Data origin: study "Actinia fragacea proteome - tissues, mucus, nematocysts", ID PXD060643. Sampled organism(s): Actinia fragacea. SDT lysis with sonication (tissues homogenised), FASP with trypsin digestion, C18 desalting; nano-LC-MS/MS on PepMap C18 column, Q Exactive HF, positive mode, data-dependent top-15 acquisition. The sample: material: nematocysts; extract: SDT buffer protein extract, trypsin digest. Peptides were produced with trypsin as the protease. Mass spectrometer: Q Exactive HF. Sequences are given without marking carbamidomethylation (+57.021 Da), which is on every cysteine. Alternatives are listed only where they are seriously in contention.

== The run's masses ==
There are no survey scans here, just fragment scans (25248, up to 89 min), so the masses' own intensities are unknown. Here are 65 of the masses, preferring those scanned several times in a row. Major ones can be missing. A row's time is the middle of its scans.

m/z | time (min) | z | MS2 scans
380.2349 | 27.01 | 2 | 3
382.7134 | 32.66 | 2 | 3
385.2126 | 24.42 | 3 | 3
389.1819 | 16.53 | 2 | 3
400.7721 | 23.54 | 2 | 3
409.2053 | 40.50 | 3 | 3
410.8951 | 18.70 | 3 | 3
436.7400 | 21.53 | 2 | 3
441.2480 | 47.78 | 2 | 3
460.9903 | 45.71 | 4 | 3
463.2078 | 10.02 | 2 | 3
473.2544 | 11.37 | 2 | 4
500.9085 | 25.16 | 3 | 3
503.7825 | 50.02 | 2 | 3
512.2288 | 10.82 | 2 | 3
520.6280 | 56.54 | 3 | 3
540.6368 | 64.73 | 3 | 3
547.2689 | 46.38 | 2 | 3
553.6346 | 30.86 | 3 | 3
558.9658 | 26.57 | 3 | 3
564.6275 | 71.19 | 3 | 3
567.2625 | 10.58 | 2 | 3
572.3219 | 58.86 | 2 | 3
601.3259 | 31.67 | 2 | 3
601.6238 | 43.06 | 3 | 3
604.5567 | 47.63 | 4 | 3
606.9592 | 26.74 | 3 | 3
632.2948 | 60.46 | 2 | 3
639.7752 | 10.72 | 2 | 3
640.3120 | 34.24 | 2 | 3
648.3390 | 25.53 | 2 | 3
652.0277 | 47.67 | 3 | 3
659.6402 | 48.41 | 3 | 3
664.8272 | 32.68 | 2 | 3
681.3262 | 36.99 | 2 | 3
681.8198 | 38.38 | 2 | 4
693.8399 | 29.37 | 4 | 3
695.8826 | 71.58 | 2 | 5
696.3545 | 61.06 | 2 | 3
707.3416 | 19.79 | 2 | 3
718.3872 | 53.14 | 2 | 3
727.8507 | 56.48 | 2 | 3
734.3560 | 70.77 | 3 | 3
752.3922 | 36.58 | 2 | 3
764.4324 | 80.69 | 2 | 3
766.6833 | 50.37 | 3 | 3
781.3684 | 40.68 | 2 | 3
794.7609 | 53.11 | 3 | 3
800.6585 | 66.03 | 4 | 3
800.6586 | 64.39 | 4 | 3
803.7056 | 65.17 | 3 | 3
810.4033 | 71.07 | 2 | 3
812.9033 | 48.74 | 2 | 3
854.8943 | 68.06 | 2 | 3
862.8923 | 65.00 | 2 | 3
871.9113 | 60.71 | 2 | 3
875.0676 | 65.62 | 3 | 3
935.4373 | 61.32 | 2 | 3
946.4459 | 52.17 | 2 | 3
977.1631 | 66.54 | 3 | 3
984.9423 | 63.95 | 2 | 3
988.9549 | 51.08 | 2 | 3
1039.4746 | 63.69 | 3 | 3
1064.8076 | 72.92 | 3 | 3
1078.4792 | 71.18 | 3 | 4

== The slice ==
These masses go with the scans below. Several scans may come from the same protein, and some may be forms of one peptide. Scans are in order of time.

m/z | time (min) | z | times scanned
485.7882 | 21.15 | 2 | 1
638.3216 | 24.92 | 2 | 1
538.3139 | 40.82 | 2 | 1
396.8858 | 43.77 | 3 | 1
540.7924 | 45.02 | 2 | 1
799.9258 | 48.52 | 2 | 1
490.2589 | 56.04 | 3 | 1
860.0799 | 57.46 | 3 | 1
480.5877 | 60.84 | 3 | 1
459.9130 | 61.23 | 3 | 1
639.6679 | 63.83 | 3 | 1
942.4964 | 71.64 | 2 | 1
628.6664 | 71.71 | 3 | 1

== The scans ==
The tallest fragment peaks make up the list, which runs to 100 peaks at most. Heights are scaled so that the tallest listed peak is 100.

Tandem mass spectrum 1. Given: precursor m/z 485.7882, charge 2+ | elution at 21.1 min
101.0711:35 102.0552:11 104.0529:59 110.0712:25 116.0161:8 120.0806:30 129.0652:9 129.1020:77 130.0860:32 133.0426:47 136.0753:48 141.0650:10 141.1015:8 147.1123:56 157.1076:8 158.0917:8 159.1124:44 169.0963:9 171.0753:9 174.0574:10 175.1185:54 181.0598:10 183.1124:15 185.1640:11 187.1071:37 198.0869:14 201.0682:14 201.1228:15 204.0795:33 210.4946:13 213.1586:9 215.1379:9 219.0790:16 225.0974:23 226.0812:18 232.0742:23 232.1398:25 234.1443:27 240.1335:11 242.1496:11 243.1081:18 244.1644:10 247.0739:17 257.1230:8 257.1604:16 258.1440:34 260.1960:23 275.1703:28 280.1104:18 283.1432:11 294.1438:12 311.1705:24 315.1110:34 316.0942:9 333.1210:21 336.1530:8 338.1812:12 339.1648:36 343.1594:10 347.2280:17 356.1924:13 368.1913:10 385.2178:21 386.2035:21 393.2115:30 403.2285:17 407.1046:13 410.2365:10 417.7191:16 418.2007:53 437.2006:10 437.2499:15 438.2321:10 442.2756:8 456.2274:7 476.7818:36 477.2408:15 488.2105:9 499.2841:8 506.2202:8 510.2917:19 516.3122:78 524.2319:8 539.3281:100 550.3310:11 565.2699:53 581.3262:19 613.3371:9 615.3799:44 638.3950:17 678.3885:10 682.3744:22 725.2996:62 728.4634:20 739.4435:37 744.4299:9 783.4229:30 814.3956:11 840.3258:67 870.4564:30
Fragment ions:
- 101.0711: a1
- 129.1020: y1-18
- 130.0860: y1-17
- 147.1123: y1
- 225.0974: b2-18
- 226.0812: b2-17
- 243.1081: b2
- 257.1604: y2-18
- 258.1440: y2-17
- 275.1703: y2
- 338.1812: b3-18
- 339.1648: b3-17
- 356.1924: b3
- 385.2178: y3-18
- 386.2035: y3-17
- 403.2285: y3
- 437.2499: b4-18
- 438.2321: b4-17
- 476.7818: parent-18^2
- 499.2841: y4-17
- 516.3122: y4
- 550.3310: b5-18
- 615.3799: y5
- 678.3885: b6-18
- 728.4634: y6
First choice: QNLVLQQK (secure)
Protein: RNA helicase (LOC116289777, A0A6P8HAF5, Actinia tenebrosa)
Probable second peptide in the scan: MDCFGEGR (2+), giving y1 175.1185, y2 232.1398, b2 247.0739, b3 407.1046, y4 418.2007, y5 565.2699, y6 725.2996, y7 840.3258

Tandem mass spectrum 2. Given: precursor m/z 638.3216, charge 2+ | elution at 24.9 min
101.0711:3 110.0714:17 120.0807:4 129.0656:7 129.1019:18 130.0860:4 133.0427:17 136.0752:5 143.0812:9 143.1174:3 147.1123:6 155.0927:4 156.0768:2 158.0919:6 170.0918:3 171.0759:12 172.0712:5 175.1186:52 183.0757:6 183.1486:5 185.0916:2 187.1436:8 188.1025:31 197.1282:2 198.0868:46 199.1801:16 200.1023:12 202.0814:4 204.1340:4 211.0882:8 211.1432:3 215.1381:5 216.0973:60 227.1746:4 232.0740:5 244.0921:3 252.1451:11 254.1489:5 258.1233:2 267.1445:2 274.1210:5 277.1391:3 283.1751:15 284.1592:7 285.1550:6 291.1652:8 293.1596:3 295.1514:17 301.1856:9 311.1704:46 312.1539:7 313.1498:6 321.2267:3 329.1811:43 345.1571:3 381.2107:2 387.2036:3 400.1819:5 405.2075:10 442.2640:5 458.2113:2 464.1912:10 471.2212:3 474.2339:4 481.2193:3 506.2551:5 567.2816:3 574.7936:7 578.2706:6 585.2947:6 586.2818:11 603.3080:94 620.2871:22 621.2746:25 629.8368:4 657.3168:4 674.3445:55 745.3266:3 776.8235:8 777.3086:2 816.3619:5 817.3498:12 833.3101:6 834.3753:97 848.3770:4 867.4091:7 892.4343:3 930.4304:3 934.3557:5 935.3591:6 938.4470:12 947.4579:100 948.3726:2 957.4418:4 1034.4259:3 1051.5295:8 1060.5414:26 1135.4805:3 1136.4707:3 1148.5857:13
Fragment ions:
- 129.1019: y1-18
- 130.0860: y1-17
- 133.0427: imm(C(cam))
- 147.1123: y1
- 187.1436: internal TI-28
- 188.1025: a2
- 197.1282: internal TI-18
- 198.0868: b2-18
- 199.1801: internal II-28
- 202.0814: internal NS
- 204.1340: y2
- 215.1381: internal TI
- 216.0973: b2
- 227.1746: internal II
- 232.0740: internal CA
- 274.1210: internal IC
- 291.1652: y3
- 301.1856: a3
- 311.1704: b3-18
- 312.1539: b3-17
- 313.1498: internal PTN
- 329.1811: b3
- 345.1571: internal ICA
- 387.2036: internal IIC
- 400.1819: internal PTNS
- 405.2075: y4
- 442.2640: b4
- 474.2339: y9^2
- 506.2551: y5
- 585.2947: y6-18
- 586.2818: y6-17
- 603.3080: y6
- 657.3168: y7-17
- 674.3445: y7
- 816.3619: y8-18
- 817.3498: y8-17
- 834.3753: y8
- 930.4304: y9-17
- 947.4579: y9
- 1060.5414: y10
First choice: NTIICAPTNSGK (secure)
Protein: RNA helicase (LOC116289777, A0A6P8HAF5, Actinia tenebrosa)
Probable second peptide in the scan: KPLAGQTFQMR (2+), giving y1 175.1186, y7 867.4091, y8 938.4470, y9 1051.5295, y10 1148.5857

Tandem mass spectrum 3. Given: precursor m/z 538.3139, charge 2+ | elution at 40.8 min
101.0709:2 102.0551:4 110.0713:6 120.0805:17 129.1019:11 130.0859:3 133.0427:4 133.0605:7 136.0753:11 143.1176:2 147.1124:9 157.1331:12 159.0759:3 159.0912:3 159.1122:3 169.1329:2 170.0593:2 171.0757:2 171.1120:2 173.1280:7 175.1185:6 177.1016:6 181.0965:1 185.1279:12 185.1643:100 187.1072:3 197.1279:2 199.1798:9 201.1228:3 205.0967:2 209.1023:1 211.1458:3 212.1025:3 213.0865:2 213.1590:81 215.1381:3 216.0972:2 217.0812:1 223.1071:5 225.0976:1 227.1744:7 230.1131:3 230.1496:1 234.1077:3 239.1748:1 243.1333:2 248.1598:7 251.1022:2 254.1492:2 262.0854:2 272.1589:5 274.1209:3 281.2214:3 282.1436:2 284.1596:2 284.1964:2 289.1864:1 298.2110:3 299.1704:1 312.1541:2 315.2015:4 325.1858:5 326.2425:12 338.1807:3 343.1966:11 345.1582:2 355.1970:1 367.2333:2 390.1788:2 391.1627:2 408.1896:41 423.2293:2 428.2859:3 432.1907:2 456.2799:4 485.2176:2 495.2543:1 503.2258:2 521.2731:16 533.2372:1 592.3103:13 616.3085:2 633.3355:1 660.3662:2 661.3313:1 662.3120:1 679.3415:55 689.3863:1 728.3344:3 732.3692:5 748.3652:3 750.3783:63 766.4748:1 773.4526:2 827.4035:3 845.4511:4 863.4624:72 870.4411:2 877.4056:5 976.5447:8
Fragment ions:
- 129.1019: y1-18
- 130.0859: y1-17
- 133.0427: imm(C(cam))
- 147.1124: y1
- 157.1331: internal LA-28
- 159.0759: internal AS
- 185.1279: internal LA
- 185.1643: a2
- 199.1798: internal LL-28
- 212.1025: internal ASA-18
- 213.1590: b2
- 227.1744: internal LL
- 230.1131: internal ASA
- 230.1496: y2-18
- 248.1598: y2
- 254.1492: internal LAS-18
- 262.0854: internal CT
- 272.1589: internal LAS
- 274.1209: internal IC
- 298.2110: internal LLA
- 326.2425: b3
- 343.1966: internal LASA
- 345.1582: internal AIC
- 390.1788: y3-18
- 391.1627: y3-17
- 408.1896: y3
- 423.2293: y8-18^2
- 432.1907: internal SAIC
- 521.2731: y4
- 592.3103: y5
- 661.3313: y6-18
- 662.3120: y6-17
- 679.3415: y6
- 732.3692: y7-18
- 750.3783: y7
- 845.4511: y8-18
- 863.4624: y8
- 976.5447: y9
First choice: VLLASAICTK (secure)
Protein: Coatomer subunit delta (LOC116287257, A0A6P8H2C2, Actinia tenebrosa)

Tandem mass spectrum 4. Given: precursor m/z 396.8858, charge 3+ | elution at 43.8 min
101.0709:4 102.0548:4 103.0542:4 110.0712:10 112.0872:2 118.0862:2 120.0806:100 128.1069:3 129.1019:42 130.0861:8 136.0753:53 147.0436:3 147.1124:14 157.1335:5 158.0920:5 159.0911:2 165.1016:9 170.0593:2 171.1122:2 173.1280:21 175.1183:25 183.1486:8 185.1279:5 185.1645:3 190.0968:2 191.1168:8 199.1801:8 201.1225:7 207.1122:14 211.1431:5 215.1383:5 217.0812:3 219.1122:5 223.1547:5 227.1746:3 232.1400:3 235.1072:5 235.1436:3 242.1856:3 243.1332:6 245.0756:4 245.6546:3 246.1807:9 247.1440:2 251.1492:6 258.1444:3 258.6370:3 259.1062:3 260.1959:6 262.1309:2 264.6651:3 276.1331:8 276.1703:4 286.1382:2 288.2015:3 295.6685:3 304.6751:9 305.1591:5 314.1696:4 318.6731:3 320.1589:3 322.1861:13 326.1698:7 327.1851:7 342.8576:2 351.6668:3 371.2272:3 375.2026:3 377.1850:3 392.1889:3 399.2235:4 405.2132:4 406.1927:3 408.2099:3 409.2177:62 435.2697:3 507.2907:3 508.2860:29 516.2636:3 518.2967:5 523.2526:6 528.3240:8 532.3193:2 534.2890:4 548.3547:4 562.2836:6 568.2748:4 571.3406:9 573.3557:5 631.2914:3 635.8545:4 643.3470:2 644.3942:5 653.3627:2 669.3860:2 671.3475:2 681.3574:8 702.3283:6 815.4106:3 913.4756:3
Fragment ions:
- 102.0548: imm(E)
- 112.0872: imm(R-17)
- 120.0806: imm(F)
- 136.0753: imm(Y)
- 158.0920: y1-17
- 175.1183: y1
- 207.1122: internal SF-28
- 215.1383: internal EL-28
- 235.1072: internal SF
- 243.1332: internal EL
- 258.1444: internal KE
- 276.1703: b2
- 305.1591: y2-17
- 322.1861: y2
- 371.2272: internal KEL
- 392.1889: y3-17
- 405.2132: b3
- 406.1927: internal ELY
- 409.2177: y3
- 508.2860: y4
- 518.2967: b4
- 534.2890: internal KELY
- 653.3627: a5
- 671.3475: y5
- 681.3574: b5
- 913.4756: y7
First choice: FKELYVSFR (secure)
Protein: ADP/ATP translocase (LOC116300298, A0A6P8I8U9, Actinia tenebrosa)

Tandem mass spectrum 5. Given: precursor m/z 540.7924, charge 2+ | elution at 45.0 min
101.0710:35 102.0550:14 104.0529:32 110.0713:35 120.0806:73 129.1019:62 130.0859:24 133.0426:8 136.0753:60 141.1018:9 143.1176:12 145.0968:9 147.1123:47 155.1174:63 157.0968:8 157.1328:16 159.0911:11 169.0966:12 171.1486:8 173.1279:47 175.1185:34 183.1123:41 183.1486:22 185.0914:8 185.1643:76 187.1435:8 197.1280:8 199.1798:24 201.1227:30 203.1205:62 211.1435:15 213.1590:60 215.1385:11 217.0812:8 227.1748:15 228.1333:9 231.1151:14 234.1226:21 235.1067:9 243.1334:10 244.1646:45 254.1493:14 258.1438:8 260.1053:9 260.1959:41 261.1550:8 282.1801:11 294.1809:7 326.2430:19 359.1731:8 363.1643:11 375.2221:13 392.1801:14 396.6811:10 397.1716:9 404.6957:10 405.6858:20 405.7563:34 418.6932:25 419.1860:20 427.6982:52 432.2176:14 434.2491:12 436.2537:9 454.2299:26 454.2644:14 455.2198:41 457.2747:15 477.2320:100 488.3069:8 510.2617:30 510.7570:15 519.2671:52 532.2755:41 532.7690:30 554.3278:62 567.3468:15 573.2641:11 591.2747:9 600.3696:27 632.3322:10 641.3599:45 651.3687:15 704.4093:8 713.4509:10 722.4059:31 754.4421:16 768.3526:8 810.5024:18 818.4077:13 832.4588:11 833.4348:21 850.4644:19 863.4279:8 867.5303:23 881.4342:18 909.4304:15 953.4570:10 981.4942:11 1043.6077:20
Fragment ions:
- 101.0710: imm(Q)
- 104.0529: imm(M)
- 129.1019: y1-18
- 130.0859: y1-17
- 136.0753: imm(Y)
- 147.1123: y1
- 203.1205: a2
- 231.1151: b2
- 260.1959: y2
- 359.1731: b3
- 363.1643: internal QAY
- 375.2221: y3
- 392.1801: internal YLD
- 488.3069: y4
- 532.2755: parent-17^2
- 651.3687: y5
- 722.4059: y6
- 832.4588: y7-18
- 833.4348: y7-17
- 850.4644: y7
First choice: VMQAYLDIK (secure)
Protein: RNA helicase (LOC116289777, A0A6P8HAF5, Actinia tenebrosa)

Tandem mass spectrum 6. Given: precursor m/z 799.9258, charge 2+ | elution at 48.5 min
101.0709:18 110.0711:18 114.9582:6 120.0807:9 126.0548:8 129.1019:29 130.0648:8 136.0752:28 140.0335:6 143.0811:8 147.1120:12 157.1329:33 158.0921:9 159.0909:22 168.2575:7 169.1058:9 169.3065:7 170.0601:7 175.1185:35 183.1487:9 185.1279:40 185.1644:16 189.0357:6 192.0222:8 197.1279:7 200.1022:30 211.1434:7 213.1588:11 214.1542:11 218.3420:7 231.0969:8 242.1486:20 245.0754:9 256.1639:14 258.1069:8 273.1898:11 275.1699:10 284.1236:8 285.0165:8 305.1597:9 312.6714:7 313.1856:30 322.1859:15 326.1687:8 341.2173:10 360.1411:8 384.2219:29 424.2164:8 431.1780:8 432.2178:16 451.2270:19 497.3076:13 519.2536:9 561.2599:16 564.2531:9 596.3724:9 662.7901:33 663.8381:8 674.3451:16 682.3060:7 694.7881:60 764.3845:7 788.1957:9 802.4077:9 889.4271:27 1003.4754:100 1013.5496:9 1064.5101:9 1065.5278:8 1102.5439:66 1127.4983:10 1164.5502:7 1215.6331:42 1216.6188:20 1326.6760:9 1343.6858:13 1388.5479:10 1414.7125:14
Fragment ions:
- 101.0709: imm(Q)
- 157.1329: a2
- 158.0921: y1-17
- 175.1185: y1
- 185.1279: b2
- 185.1644: internal LV-28
- 200.1022: internal AQ
- 213.1588: internal LV
- 214.1542: internal QL-28
- 242.1486: internal QL
- 256.1639: b3
- 258.1069: internal EQ
- 313.1856: internal IAQ
- 341.2173: internal QLV
- 384.2219: b4
- 432.2178: y3
- 497.3076: b5
- 561.2599: y4
- 596.3724: b6
- 663.8381: y11-17^2
- 674.3451: y5
- 802.4077: y6
- 889.4271: y7
- 1003.4754: y8
- 1102.5439: y9
- 1215.6331: y10
- 1326.6760: y11-17
- 1343.6858: y11
- 1414.7125: y12
First choice: AIAQLVNSQLEQER (secure)
Protein: Arrestin domain-containing protein 3-like (LOC116293829, A0A6P8HWX6, Actinia tenebrosa)

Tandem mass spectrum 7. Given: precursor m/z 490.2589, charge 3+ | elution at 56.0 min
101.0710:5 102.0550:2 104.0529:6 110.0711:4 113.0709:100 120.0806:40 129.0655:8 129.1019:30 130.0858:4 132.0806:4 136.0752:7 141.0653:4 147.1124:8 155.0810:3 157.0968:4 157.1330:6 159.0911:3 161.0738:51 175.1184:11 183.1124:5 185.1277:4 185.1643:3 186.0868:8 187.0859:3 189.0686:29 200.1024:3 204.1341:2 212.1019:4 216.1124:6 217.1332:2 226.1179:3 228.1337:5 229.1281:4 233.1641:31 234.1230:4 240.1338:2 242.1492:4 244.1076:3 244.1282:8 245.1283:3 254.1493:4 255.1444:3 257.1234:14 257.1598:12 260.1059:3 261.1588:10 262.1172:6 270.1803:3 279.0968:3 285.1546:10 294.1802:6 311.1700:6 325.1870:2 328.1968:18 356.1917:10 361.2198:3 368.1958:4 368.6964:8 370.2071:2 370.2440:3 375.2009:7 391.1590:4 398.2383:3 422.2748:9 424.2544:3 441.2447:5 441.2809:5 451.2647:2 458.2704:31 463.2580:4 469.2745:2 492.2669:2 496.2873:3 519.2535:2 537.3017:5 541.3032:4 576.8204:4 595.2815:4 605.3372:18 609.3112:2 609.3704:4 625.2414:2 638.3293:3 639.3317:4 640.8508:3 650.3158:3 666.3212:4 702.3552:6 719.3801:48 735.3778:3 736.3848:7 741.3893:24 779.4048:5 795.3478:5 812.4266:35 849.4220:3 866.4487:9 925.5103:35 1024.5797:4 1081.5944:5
Fragment ions:
- 104.0529: imm(M)
- 120.0806: imm(F)
- 129.1019: y1-18
- 130.0858: y1-17
- 147.1124: y1
- 161.0738: a2
- 186.0868: internal GAG
- 189.0686: b2
- 200.1024: internal AGA
- 228.1337: internal AGV
- 242.1492: internal LAG
- 257.1234: internal AGAG
- 260.1059: b3
- 270.1803: internal GVL
- 285.1546: internal GAGV
- 294.1802: y2
- 391.1590: internal AGFD
- 422.2748: y3
- 463.2580: y8^2
- 537.3017: y4
- 541.3032: y10^2
- 576.8204: y11^2
- 605.3372: y12^2
- 639.3317: b8-18
- 640.8508: y13^2
- 741.3893: y6
- 812.4266: y7
- 925.5103: y8
- 1024.5797: y9
- 1081.5944: y10
First choice: GMAGAGVLAGFDKFK (secure)
Protein: ADP/ATP translocase (LOC116300298, A0A6P8I8U9, Actinia tenebrosa)
Probable second peptide in the scan: LFNFPSVR (2+), giving y1 175.1184, b2 261.1588, y3 361.2198, b3 375.2009, y4 458.2704, y6 719.3801, y7 866.4487

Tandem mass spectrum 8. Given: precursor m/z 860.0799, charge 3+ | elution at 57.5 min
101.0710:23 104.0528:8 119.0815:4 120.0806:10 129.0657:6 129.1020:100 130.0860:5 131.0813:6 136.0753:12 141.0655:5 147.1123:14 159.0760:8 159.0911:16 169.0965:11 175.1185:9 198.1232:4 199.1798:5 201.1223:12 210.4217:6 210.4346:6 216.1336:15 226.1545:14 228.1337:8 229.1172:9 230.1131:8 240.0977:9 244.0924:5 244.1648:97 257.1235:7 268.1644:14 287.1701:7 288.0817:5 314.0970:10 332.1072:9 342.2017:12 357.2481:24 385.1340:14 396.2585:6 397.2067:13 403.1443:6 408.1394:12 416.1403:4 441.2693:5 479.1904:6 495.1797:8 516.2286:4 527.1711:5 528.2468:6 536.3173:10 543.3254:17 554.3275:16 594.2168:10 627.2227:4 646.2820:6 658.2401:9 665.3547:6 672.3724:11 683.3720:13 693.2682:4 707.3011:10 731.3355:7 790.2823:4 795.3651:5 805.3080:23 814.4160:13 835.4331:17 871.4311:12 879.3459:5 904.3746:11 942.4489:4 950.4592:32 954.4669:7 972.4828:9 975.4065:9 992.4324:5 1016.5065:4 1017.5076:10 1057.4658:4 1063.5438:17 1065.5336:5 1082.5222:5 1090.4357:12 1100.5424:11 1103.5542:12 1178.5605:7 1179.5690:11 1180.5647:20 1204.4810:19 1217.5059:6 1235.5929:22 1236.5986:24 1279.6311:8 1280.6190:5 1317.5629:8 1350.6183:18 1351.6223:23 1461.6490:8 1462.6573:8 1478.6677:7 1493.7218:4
Fragment ions:
- 101.0710: imm(Q)
- 104.0528: imm(M)
- 129.1020: y1-18
- 130.0860: y1-17
- 131.0813: a2
- 136.0753: imm(Y)
- 141.0655: b2-18
- 147.1123: y1
- 159.0760: b2
- 159.0911: imm(W)
- 169.0965: internal PA
- 198.1232: internal SK-18
- 201.1223: internal VE-28
- 216.1336: internal SK
- 226.1545: y2-18
- 228.1337: b5^2
- 229.1172: internal VE
- 230.1131: internal TQ
- 244.0924: internal QD
- 244.1648: y2
- 257.1235: internal QQ
- 268.1644: internal PAV
- 287.1701: b3
- 288.0817: internal DGD
- 357.2481: y3
- 396.2585: internal KPAV
- 397.2067: internal PAVE
- 408.1394: internal DYE
- 416.1403: internal QDGD
- 479.1904: internal YEW
- 528.2468: internal PAVEM
- 536.3173: b6-18
- 543.3254: y4
- 554.3275: b6
- 594.2168: internal DYEW
- 665.3547: b7-18
- 672.3724: y5
- 683.3720: b7
- 731.3355: y12-17^2
- 795.3651: y13-17^2
- 814.4160: b8
- 835.4331: y6
- 871.4311: b9
- 950.4592: y7
- 954.4669: b10-18
- 972.4828: b10
- 1063.5438: y8
- 1082.5222: b11-18
- 1100.5424: b11
- 1178.5605: y9
- 1235.5929: y10
- 1236.5986: y10 iso1
- 1350.6183: y11
- 1351.6223: y11 iso1
- 1461.6490: y12-17
- 1462.6573: y12-17 iso1
- 1478.6677: y12
First choice: ASKPAVEMGTQQDGDIDYEWLPK (secure)
Protein: Translocon-associated protein subunit alpha (LOC116305411, A0A6P8IVP0, Actinia tenebrosa)

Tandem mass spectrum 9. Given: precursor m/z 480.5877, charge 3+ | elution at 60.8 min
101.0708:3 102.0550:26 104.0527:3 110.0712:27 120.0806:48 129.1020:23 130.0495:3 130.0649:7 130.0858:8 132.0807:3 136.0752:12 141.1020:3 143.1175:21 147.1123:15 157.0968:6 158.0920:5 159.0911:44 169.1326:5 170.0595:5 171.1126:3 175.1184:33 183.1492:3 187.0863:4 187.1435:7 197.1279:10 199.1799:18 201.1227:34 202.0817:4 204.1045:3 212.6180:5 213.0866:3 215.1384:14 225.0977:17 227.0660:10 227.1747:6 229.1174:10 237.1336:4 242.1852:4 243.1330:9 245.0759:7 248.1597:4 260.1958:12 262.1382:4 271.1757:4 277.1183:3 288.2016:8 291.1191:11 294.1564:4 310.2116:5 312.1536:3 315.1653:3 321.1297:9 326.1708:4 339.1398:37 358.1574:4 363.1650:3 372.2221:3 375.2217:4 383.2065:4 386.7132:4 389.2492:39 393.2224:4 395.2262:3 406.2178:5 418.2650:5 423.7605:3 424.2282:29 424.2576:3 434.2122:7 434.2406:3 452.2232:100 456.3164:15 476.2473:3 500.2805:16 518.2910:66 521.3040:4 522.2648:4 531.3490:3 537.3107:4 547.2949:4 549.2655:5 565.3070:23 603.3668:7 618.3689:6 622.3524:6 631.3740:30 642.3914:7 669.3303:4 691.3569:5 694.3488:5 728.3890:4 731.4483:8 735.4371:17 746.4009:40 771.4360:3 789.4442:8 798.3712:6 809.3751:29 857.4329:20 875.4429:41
Fragment ions:
- 102.0550: imm(E)
- 110.0712: imm(H)
- 158.0920: y1-17
- 175.1184: y1
- 187.1435: internal TL-28
- 197.1279: internal TL-18
- 199.1799: internal IL-28
- 201.1227: internal DL-28
- 202.0817: internal SN
- 215.1384: internal TL
- 225.0977: b2
- 227.0660: internal ED-18
- 227.1747: internal IL
- 229.1174: internal DL
- 243.1330: internal LE
- 245.0759: internal ED
- 271.1757: y2-17
- 288.2016: y2
- 315.1653: internal SNI
- 321.1297: b3-18
- 339.1398: b3
- 358.1574: internal LED
- 372.2221: y3-17
- 389.2492: y3
- 424.2282: a4
- 434.2122: b4-18
- 452.2232: b4
- 500.2805: y4-18
- 518.2910: y4
- 537.3107: a5
- 547.2949: b5-18
- 565.3070: b5
- 631.3740: y5
- 694.3488: b6
- 728.3890: y6-18
- 746.4009: y6
- 809.3751: b7
- 857.4329: y7-18
- 875.4429: y7
First choice: HSNILEDLETLR (secure)
Protein: Coatomer subunit delta (LOC116287257, A0A6P8H2C2, Actinia tenebrosa)

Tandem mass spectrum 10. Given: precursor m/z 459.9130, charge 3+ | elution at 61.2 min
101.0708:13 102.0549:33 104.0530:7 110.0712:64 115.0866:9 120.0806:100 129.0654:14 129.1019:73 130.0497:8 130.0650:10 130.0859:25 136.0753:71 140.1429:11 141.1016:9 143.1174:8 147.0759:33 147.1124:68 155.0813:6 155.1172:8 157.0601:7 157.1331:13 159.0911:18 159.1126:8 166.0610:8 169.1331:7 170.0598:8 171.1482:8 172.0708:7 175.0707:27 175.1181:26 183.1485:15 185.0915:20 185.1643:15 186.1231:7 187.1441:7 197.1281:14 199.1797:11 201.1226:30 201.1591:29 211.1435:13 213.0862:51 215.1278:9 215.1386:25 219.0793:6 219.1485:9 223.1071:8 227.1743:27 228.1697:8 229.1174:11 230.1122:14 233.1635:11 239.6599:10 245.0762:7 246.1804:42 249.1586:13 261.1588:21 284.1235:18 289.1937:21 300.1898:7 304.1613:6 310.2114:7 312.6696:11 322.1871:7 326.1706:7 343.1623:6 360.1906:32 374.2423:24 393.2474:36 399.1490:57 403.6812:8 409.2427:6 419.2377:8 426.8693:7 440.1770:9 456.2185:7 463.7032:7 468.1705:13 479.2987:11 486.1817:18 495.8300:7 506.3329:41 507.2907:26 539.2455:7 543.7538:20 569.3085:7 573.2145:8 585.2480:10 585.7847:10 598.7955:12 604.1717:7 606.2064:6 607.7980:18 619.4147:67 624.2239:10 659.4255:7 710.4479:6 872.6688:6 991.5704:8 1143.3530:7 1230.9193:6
Fragment ions:
- 120.0806: imm(F)
- 129.1019: y1-18
- 130.0859: y1-17
- 147.0759: a2
- 147.1124: y1
- 157.0601: b2-18
- 175.0707: b2
- 197.1281: y3^2
- 228.1697: y2-18
- 246.1804: y2
- 284.1235: internal PDA
- 300.1898: internal SVI
- 310.2114: y5^2
- 374.2423: internal ILF
- 393.2474: y3
- 399.1490: internal PDAD
- 440.1770: b5-18
- 486.1817: internal PDADS
- 506.3329: y4
- 573.2145: b6
- 585.2480: internal PDADSV
- 619.4147: y5
- 991.5704: y9
First choice: SSPDADSVILFVK (secure)
Protein: Translocon-associated protein subunit alpha (LOC116305411, A0A6P8IVP0, Actinia tenebrosa)

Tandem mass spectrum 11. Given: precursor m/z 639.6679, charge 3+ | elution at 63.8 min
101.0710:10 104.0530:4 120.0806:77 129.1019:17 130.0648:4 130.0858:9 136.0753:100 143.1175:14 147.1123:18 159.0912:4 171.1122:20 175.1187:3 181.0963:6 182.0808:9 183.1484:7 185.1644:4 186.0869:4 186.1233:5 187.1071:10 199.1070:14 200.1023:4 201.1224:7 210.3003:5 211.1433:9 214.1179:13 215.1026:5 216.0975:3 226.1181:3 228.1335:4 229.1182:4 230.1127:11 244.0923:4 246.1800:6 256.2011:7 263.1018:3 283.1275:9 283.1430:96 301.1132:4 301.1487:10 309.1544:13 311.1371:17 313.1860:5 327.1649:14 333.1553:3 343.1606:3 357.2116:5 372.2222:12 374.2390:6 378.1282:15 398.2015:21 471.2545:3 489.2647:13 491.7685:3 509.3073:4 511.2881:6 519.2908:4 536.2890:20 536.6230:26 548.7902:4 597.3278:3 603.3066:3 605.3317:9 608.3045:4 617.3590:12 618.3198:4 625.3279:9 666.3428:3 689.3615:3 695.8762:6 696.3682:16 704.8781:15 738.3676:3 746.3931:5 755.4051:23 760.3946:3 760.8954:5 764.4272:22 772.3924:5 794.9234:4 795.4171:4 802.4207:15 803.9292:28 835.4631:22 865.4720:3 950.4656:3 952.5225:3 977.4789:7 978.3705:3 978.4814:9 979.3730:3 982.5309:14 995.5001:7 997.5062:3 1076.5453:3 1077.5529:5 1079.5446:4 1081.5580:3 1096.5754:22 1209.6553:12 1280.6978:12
Fragment ions:
- 101.0710: imm(Q)
- 120.0806: imm(F)
- 129.1019: y1-18
- 130.0858: y1-17
- 136.0753: imm(Y)
- 147.1123: y1
- 171.1122: internal PT-28
- 181.0963: internal PT-18
- 199.1070: internal PT
- 200.1023: internal QA
- 216.0975: internal DQ-28
- 228.1335: internal LN
- 230.1127: internal TQ
- 244.0923: internal DQ
- 246.1800: y2
- 283.1430: a2
- 301.1487: internal TQA
- 309.1544: internal PTQ-18
- 311.1371: b2
- 313.1860: internal QAL
- 327.1649: internal PTQ
- 333.1553: internal NFA
- 343.1606: internal DQV
- 357.2116: y3-17
- 374.2390: y3
- 398.2015: internal PTQA
- 471.2545: y4-18
- 489.2647: y4
- 491.7685: y8^2
- 511.2881: internal PTQAL
- 536.2890: y14^3
- 536.6230: y14^3 iso1
- 548.7902: y9^2
- 605.3317: y10^2
- 617.3590: y5
- 625.3279: internal PTQALN
- 695.8762: y12-18^2
- 696.3682: y12-17^2
- 704.8781: y12^2
- 746.3931: y13-18^2
- 755.4051: y13^2
- 764.4272: y6
- 794.9234: y14-18^2
- 795.4171: y14-17^2
- 803.9292: y14^2
- 835.4631: y7
- 982.5309: y8
- 1079.5446: y9-17
- 1096.5754: y9
- 1209.6553: y10
- 1280.6978: y11
First choice: YFPTQALNFAFKDQVK (secure)
Protein: ADP/ATP translocase (LOC116300298, A0A6P8I8U9, Actinia tenebrosa)

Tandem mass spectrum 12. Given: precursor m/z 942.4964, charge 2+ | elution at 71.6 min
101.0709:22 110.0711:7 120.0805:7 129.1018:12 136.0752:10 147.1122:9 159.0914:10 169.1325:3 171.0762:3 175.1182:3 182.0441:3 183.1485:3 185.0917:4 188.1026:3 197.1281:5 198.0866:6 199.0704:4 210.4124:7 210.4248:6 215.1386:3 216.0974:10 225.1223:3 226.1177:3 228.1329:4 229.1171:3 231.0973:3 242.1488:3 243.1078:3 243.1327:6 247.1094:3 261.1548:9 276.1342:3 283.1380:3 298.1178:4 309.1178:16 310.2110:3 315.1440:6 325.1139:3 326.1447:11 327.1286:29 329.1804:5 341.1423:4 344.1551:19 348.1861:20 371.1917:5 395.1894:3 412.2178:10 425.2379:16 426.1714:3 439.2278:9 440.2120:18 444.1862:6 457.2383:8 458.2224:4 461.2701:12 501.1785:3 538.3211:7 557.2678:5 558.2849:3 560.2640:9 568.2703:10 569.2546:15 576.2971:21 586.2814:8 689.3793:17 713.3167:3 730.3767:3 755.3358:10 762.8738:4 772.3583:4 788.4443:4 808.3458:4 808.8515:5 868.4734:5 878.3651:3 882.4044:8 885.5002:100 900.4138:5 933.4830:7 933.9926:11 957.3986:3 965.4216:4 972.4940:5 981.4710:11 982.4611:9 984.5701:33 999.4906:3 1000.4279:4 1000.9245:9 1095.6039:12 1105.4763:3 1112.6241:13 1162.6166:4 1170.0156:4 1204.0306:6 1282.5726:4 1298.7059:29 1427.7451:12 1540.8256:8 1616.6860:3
Fragment ions:
- 101.0709: a1
- 129.1018: y1-18
- 147.1122: y1
- 159.0914: imm(W)
- 169.1325: internal VP-28
- 188.1026: a2
- 197.1281: internal VP
- 198.0866: b2-18
- 199.0704: b2-17
- 215.1386: internal LE-28
- 216.0974: b2
- 225.1223: internal LE-18
- 228.1329: internal QV
- 229.1171: internal ID
- 242.1488: internal QL
- 243.1327: internal LE
- 261.1548: y2
- 310.2110: internal PVI
- 315.1440: internal WQ
- 326.1447: b3-18
- 327.1286: b3-17
- 329.1804: internal SQL
- 344.1551: b3
- 348.1861: y3
- 371.1917: internal QLE
- 425.2379: internal PVID
- 439.2278: b4-18
- 440.2120: b4-17
- 444.1862: internal EWQ
- 457.2383: b4
- 458.2224: internal SQLE
- 461.2701: y4
- 538.3211: internal PVIDI
- 557.2678: internal QLEW
- 558.2849: y5-18
- 568.2703: b5-18
- 569.2546: b5-17
- 576.2971: y5
- 586.2814: b5
- 689.3793: y6
- 755.3358: b6-17
- 772.3583: b6
- 788.4443: y7
- 868.4734: y8-17
- 882.4044: b7-18
- 885.5002: y8
- 900.4138: b7
- 933.4830: parent-18^2
- 933.9926: parent-18^2 iso1
- 981.4710: b8-18
- 982.4611: b8-17
- 984.5701: y9
- 999.4906: b8
- 1095.6039: y10-17
- 1112.6241: y10
- 1298.7059: y11
- 1427.7451: y12
- 1540.8256: y13
First choice: QSQLEWQVPVIDISNK (secure)
Protein: Coatomer subunit delta (LOC116287257, A0A6P8H2C2, Actinia tenebrosa)

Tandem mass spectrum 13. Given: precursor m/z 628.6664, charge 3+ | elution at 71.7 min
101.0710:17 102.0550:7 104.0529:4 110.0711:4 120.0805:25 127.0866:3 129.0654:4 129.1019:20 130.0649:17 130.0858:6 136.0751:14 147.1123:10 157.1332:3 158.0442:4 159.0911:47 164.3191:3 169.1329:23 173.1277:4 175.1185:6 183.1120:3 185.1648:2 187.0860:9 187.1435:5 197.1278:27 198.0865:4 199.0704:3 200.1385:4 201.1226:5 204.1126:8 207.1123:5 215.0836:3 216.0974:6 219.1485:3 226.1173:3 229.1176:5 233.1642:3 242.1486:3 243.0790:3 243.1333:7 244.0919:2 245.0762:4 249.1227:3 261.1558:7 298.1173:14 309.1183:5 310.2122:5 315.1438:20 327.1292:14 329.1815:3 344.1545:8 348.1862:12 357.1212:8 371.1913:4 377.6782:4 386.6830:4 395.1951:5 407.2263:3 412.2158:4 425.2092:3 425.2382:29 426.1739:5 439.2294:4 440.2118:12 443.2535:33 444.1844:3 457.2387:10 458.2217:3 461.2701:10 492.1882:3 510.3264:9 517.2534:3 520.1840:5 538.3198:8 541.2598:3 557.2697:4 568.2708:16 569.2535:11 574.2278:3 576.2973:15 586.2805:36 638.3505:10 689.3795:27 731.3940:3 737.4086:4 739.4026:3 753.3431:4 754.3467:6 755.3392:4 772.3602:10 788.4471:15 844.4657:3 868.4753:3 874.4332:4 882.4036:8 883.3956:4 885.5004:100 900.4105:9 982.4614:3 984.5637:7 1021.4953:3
The same neutral mass as scan 12, at another charge and at about the same time. The peaks in common include that scan's y2, y3, y4, y5, y6, y7, y8 and y9.
Fragment ions:
- 101.0710: a1
- 102.0550: imm(E)
- 129.1019: y1-18
- 130.0858: y1-17
- 147.1123: y1
- 159.0911: imm(W)
- 169.1329: internal VP-28
- 173.1277: internal IS-28
- 183.1120: internal IS-18
- 197.1278: internal VP
- 198.0865: b2-18
- 199.0704: b2-17
- 201.1226: internal IS
- 216.0974: b2
- 229.1176: internal ID
- 242.1486: internal QL
- 243.1333: internal LE
- 261.1558: y2
- 310.2122: internal PVI
- 315.1438: internal WQ
- 327.1292: b3-17
- 329.1815: internal SQL
- 344.1545: b3
- 348.1862: y3
- 371.1913: internal QLE
- 425.2382: internal PVID
- 426.1739: internal EWQ-18
- 439.2294: b4-18
- 440.2118: b4-17
- 443.2535: y8^2
- 444.1844: internal EWQ
- 457.2387: b4
- 458.2217: internal SQLE
- 461.2701: y4
- 538.3198: internal PVIDI
- 557.2697: internal QLEW
- 568.2708: b5-18
- 569.2535: b5-17
- 576.2973: y5
- 586.2805: b5
- 689.3795: y6
- 754.3467: b6-18
- 755.3392: b6-17
- 772.3602: b6
- 788.4471: y7
- 868.4753: y8-17
- 882.4036: b7-18
- 883.3956: b7-17
- 885.5004: y8
- 900.4105: b7
- 982.4614: b8-17
- 984.5637: y9
First choice: QSQLEWQVPVIDISNK (secure)
Protein: Coatomer subunit delta (LOC116287257, A0A6P8H2C2, Actinia tenebrosa)

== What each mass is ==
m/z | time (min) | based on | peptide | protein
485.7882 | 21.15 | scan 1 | QNLVLQQK | RNA helicase (A0A6P8HAF5)
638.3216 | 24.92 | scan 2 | NTIICAPTNSGK | RNA helicase (A0A6P8HAF5)
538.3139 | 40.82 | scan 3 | VLLASAICTK | Coatomer subunit delta (A0A6P8H2C2)
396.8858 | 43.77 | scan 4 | FKELYVSFR | ADP/ATP translocase (A0A6P8I8U9)
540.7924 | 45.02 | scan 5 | VMQAYLDIK | RNA helicase (A0A6P8HAF5)
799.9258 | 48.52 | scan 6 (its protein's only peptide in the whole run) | AIAQLVNSQLEQER | Arrestin domain-containing protein 3-like (A0A6P8HWX6) (rests on one peptide)
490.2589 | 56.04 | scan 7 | GMAGAGVLAGFDKFK | ADP/ATP translocase (A0A6P8I8U9)
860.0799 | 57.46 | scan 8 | ASKPAVEMGTQQDGDIDYEWLPK | Translocon-associated protein subunit alpha (A0A6P8IVP0)
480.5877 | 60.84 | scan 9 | HSNILEDLETLR | Coatomer subunit delta (A0A6P8H2C2)
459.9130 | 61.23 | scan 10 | SSPDADSVILFVK | Translocon-associated protein subunit alpha (A0A6P8IVP0)
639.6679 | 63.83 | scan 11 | YFPTQALNFAFKDQVK | ADP/ATP translocase (A0A6P8I8U9)
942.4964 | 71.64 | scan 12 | QSQLEWQVPVIDISNK | Coatomer subunit delta (A0A6P8H2C2)
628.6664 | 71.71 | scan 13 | QSQLEWQVPVIDISNK | Coatomer subunit delta (A0A6P8H2C2)

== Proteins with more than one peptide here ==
- Scans 1, 2 and 5: 3 peptides of RNA helicase (LOC116289777, A0A6P8HAF5, Actinia tenebrosa). These scans cover residues 581-592, 628-635 and 713-721 of its 1247 residues.
- Scans 3, 9, 12 and 13: 3 peptides of Coatomer subunit delta (LOC116287257, A0A6P8H2C2, Actinia tenebrosa). These scans cover residues 2-11, 76-87 and 439-454 of its 515 residues.
- Scans 4, 7 and 11: 3 peptides of ADP/ATP translocase (LOC116300298, A0A6P8I8U9, Actinia tenebrosa). These scans cover residues 22-37 and 218-239 of its 244 residues.
- Scans 8 and 10: 2 peptides of Translocon-associated protein subunit alpha (LOC116305411, A0A6P8IVP0, Actinia tenebrosa). These scans cover residues 99-111 and 259-281 of its 309 residues.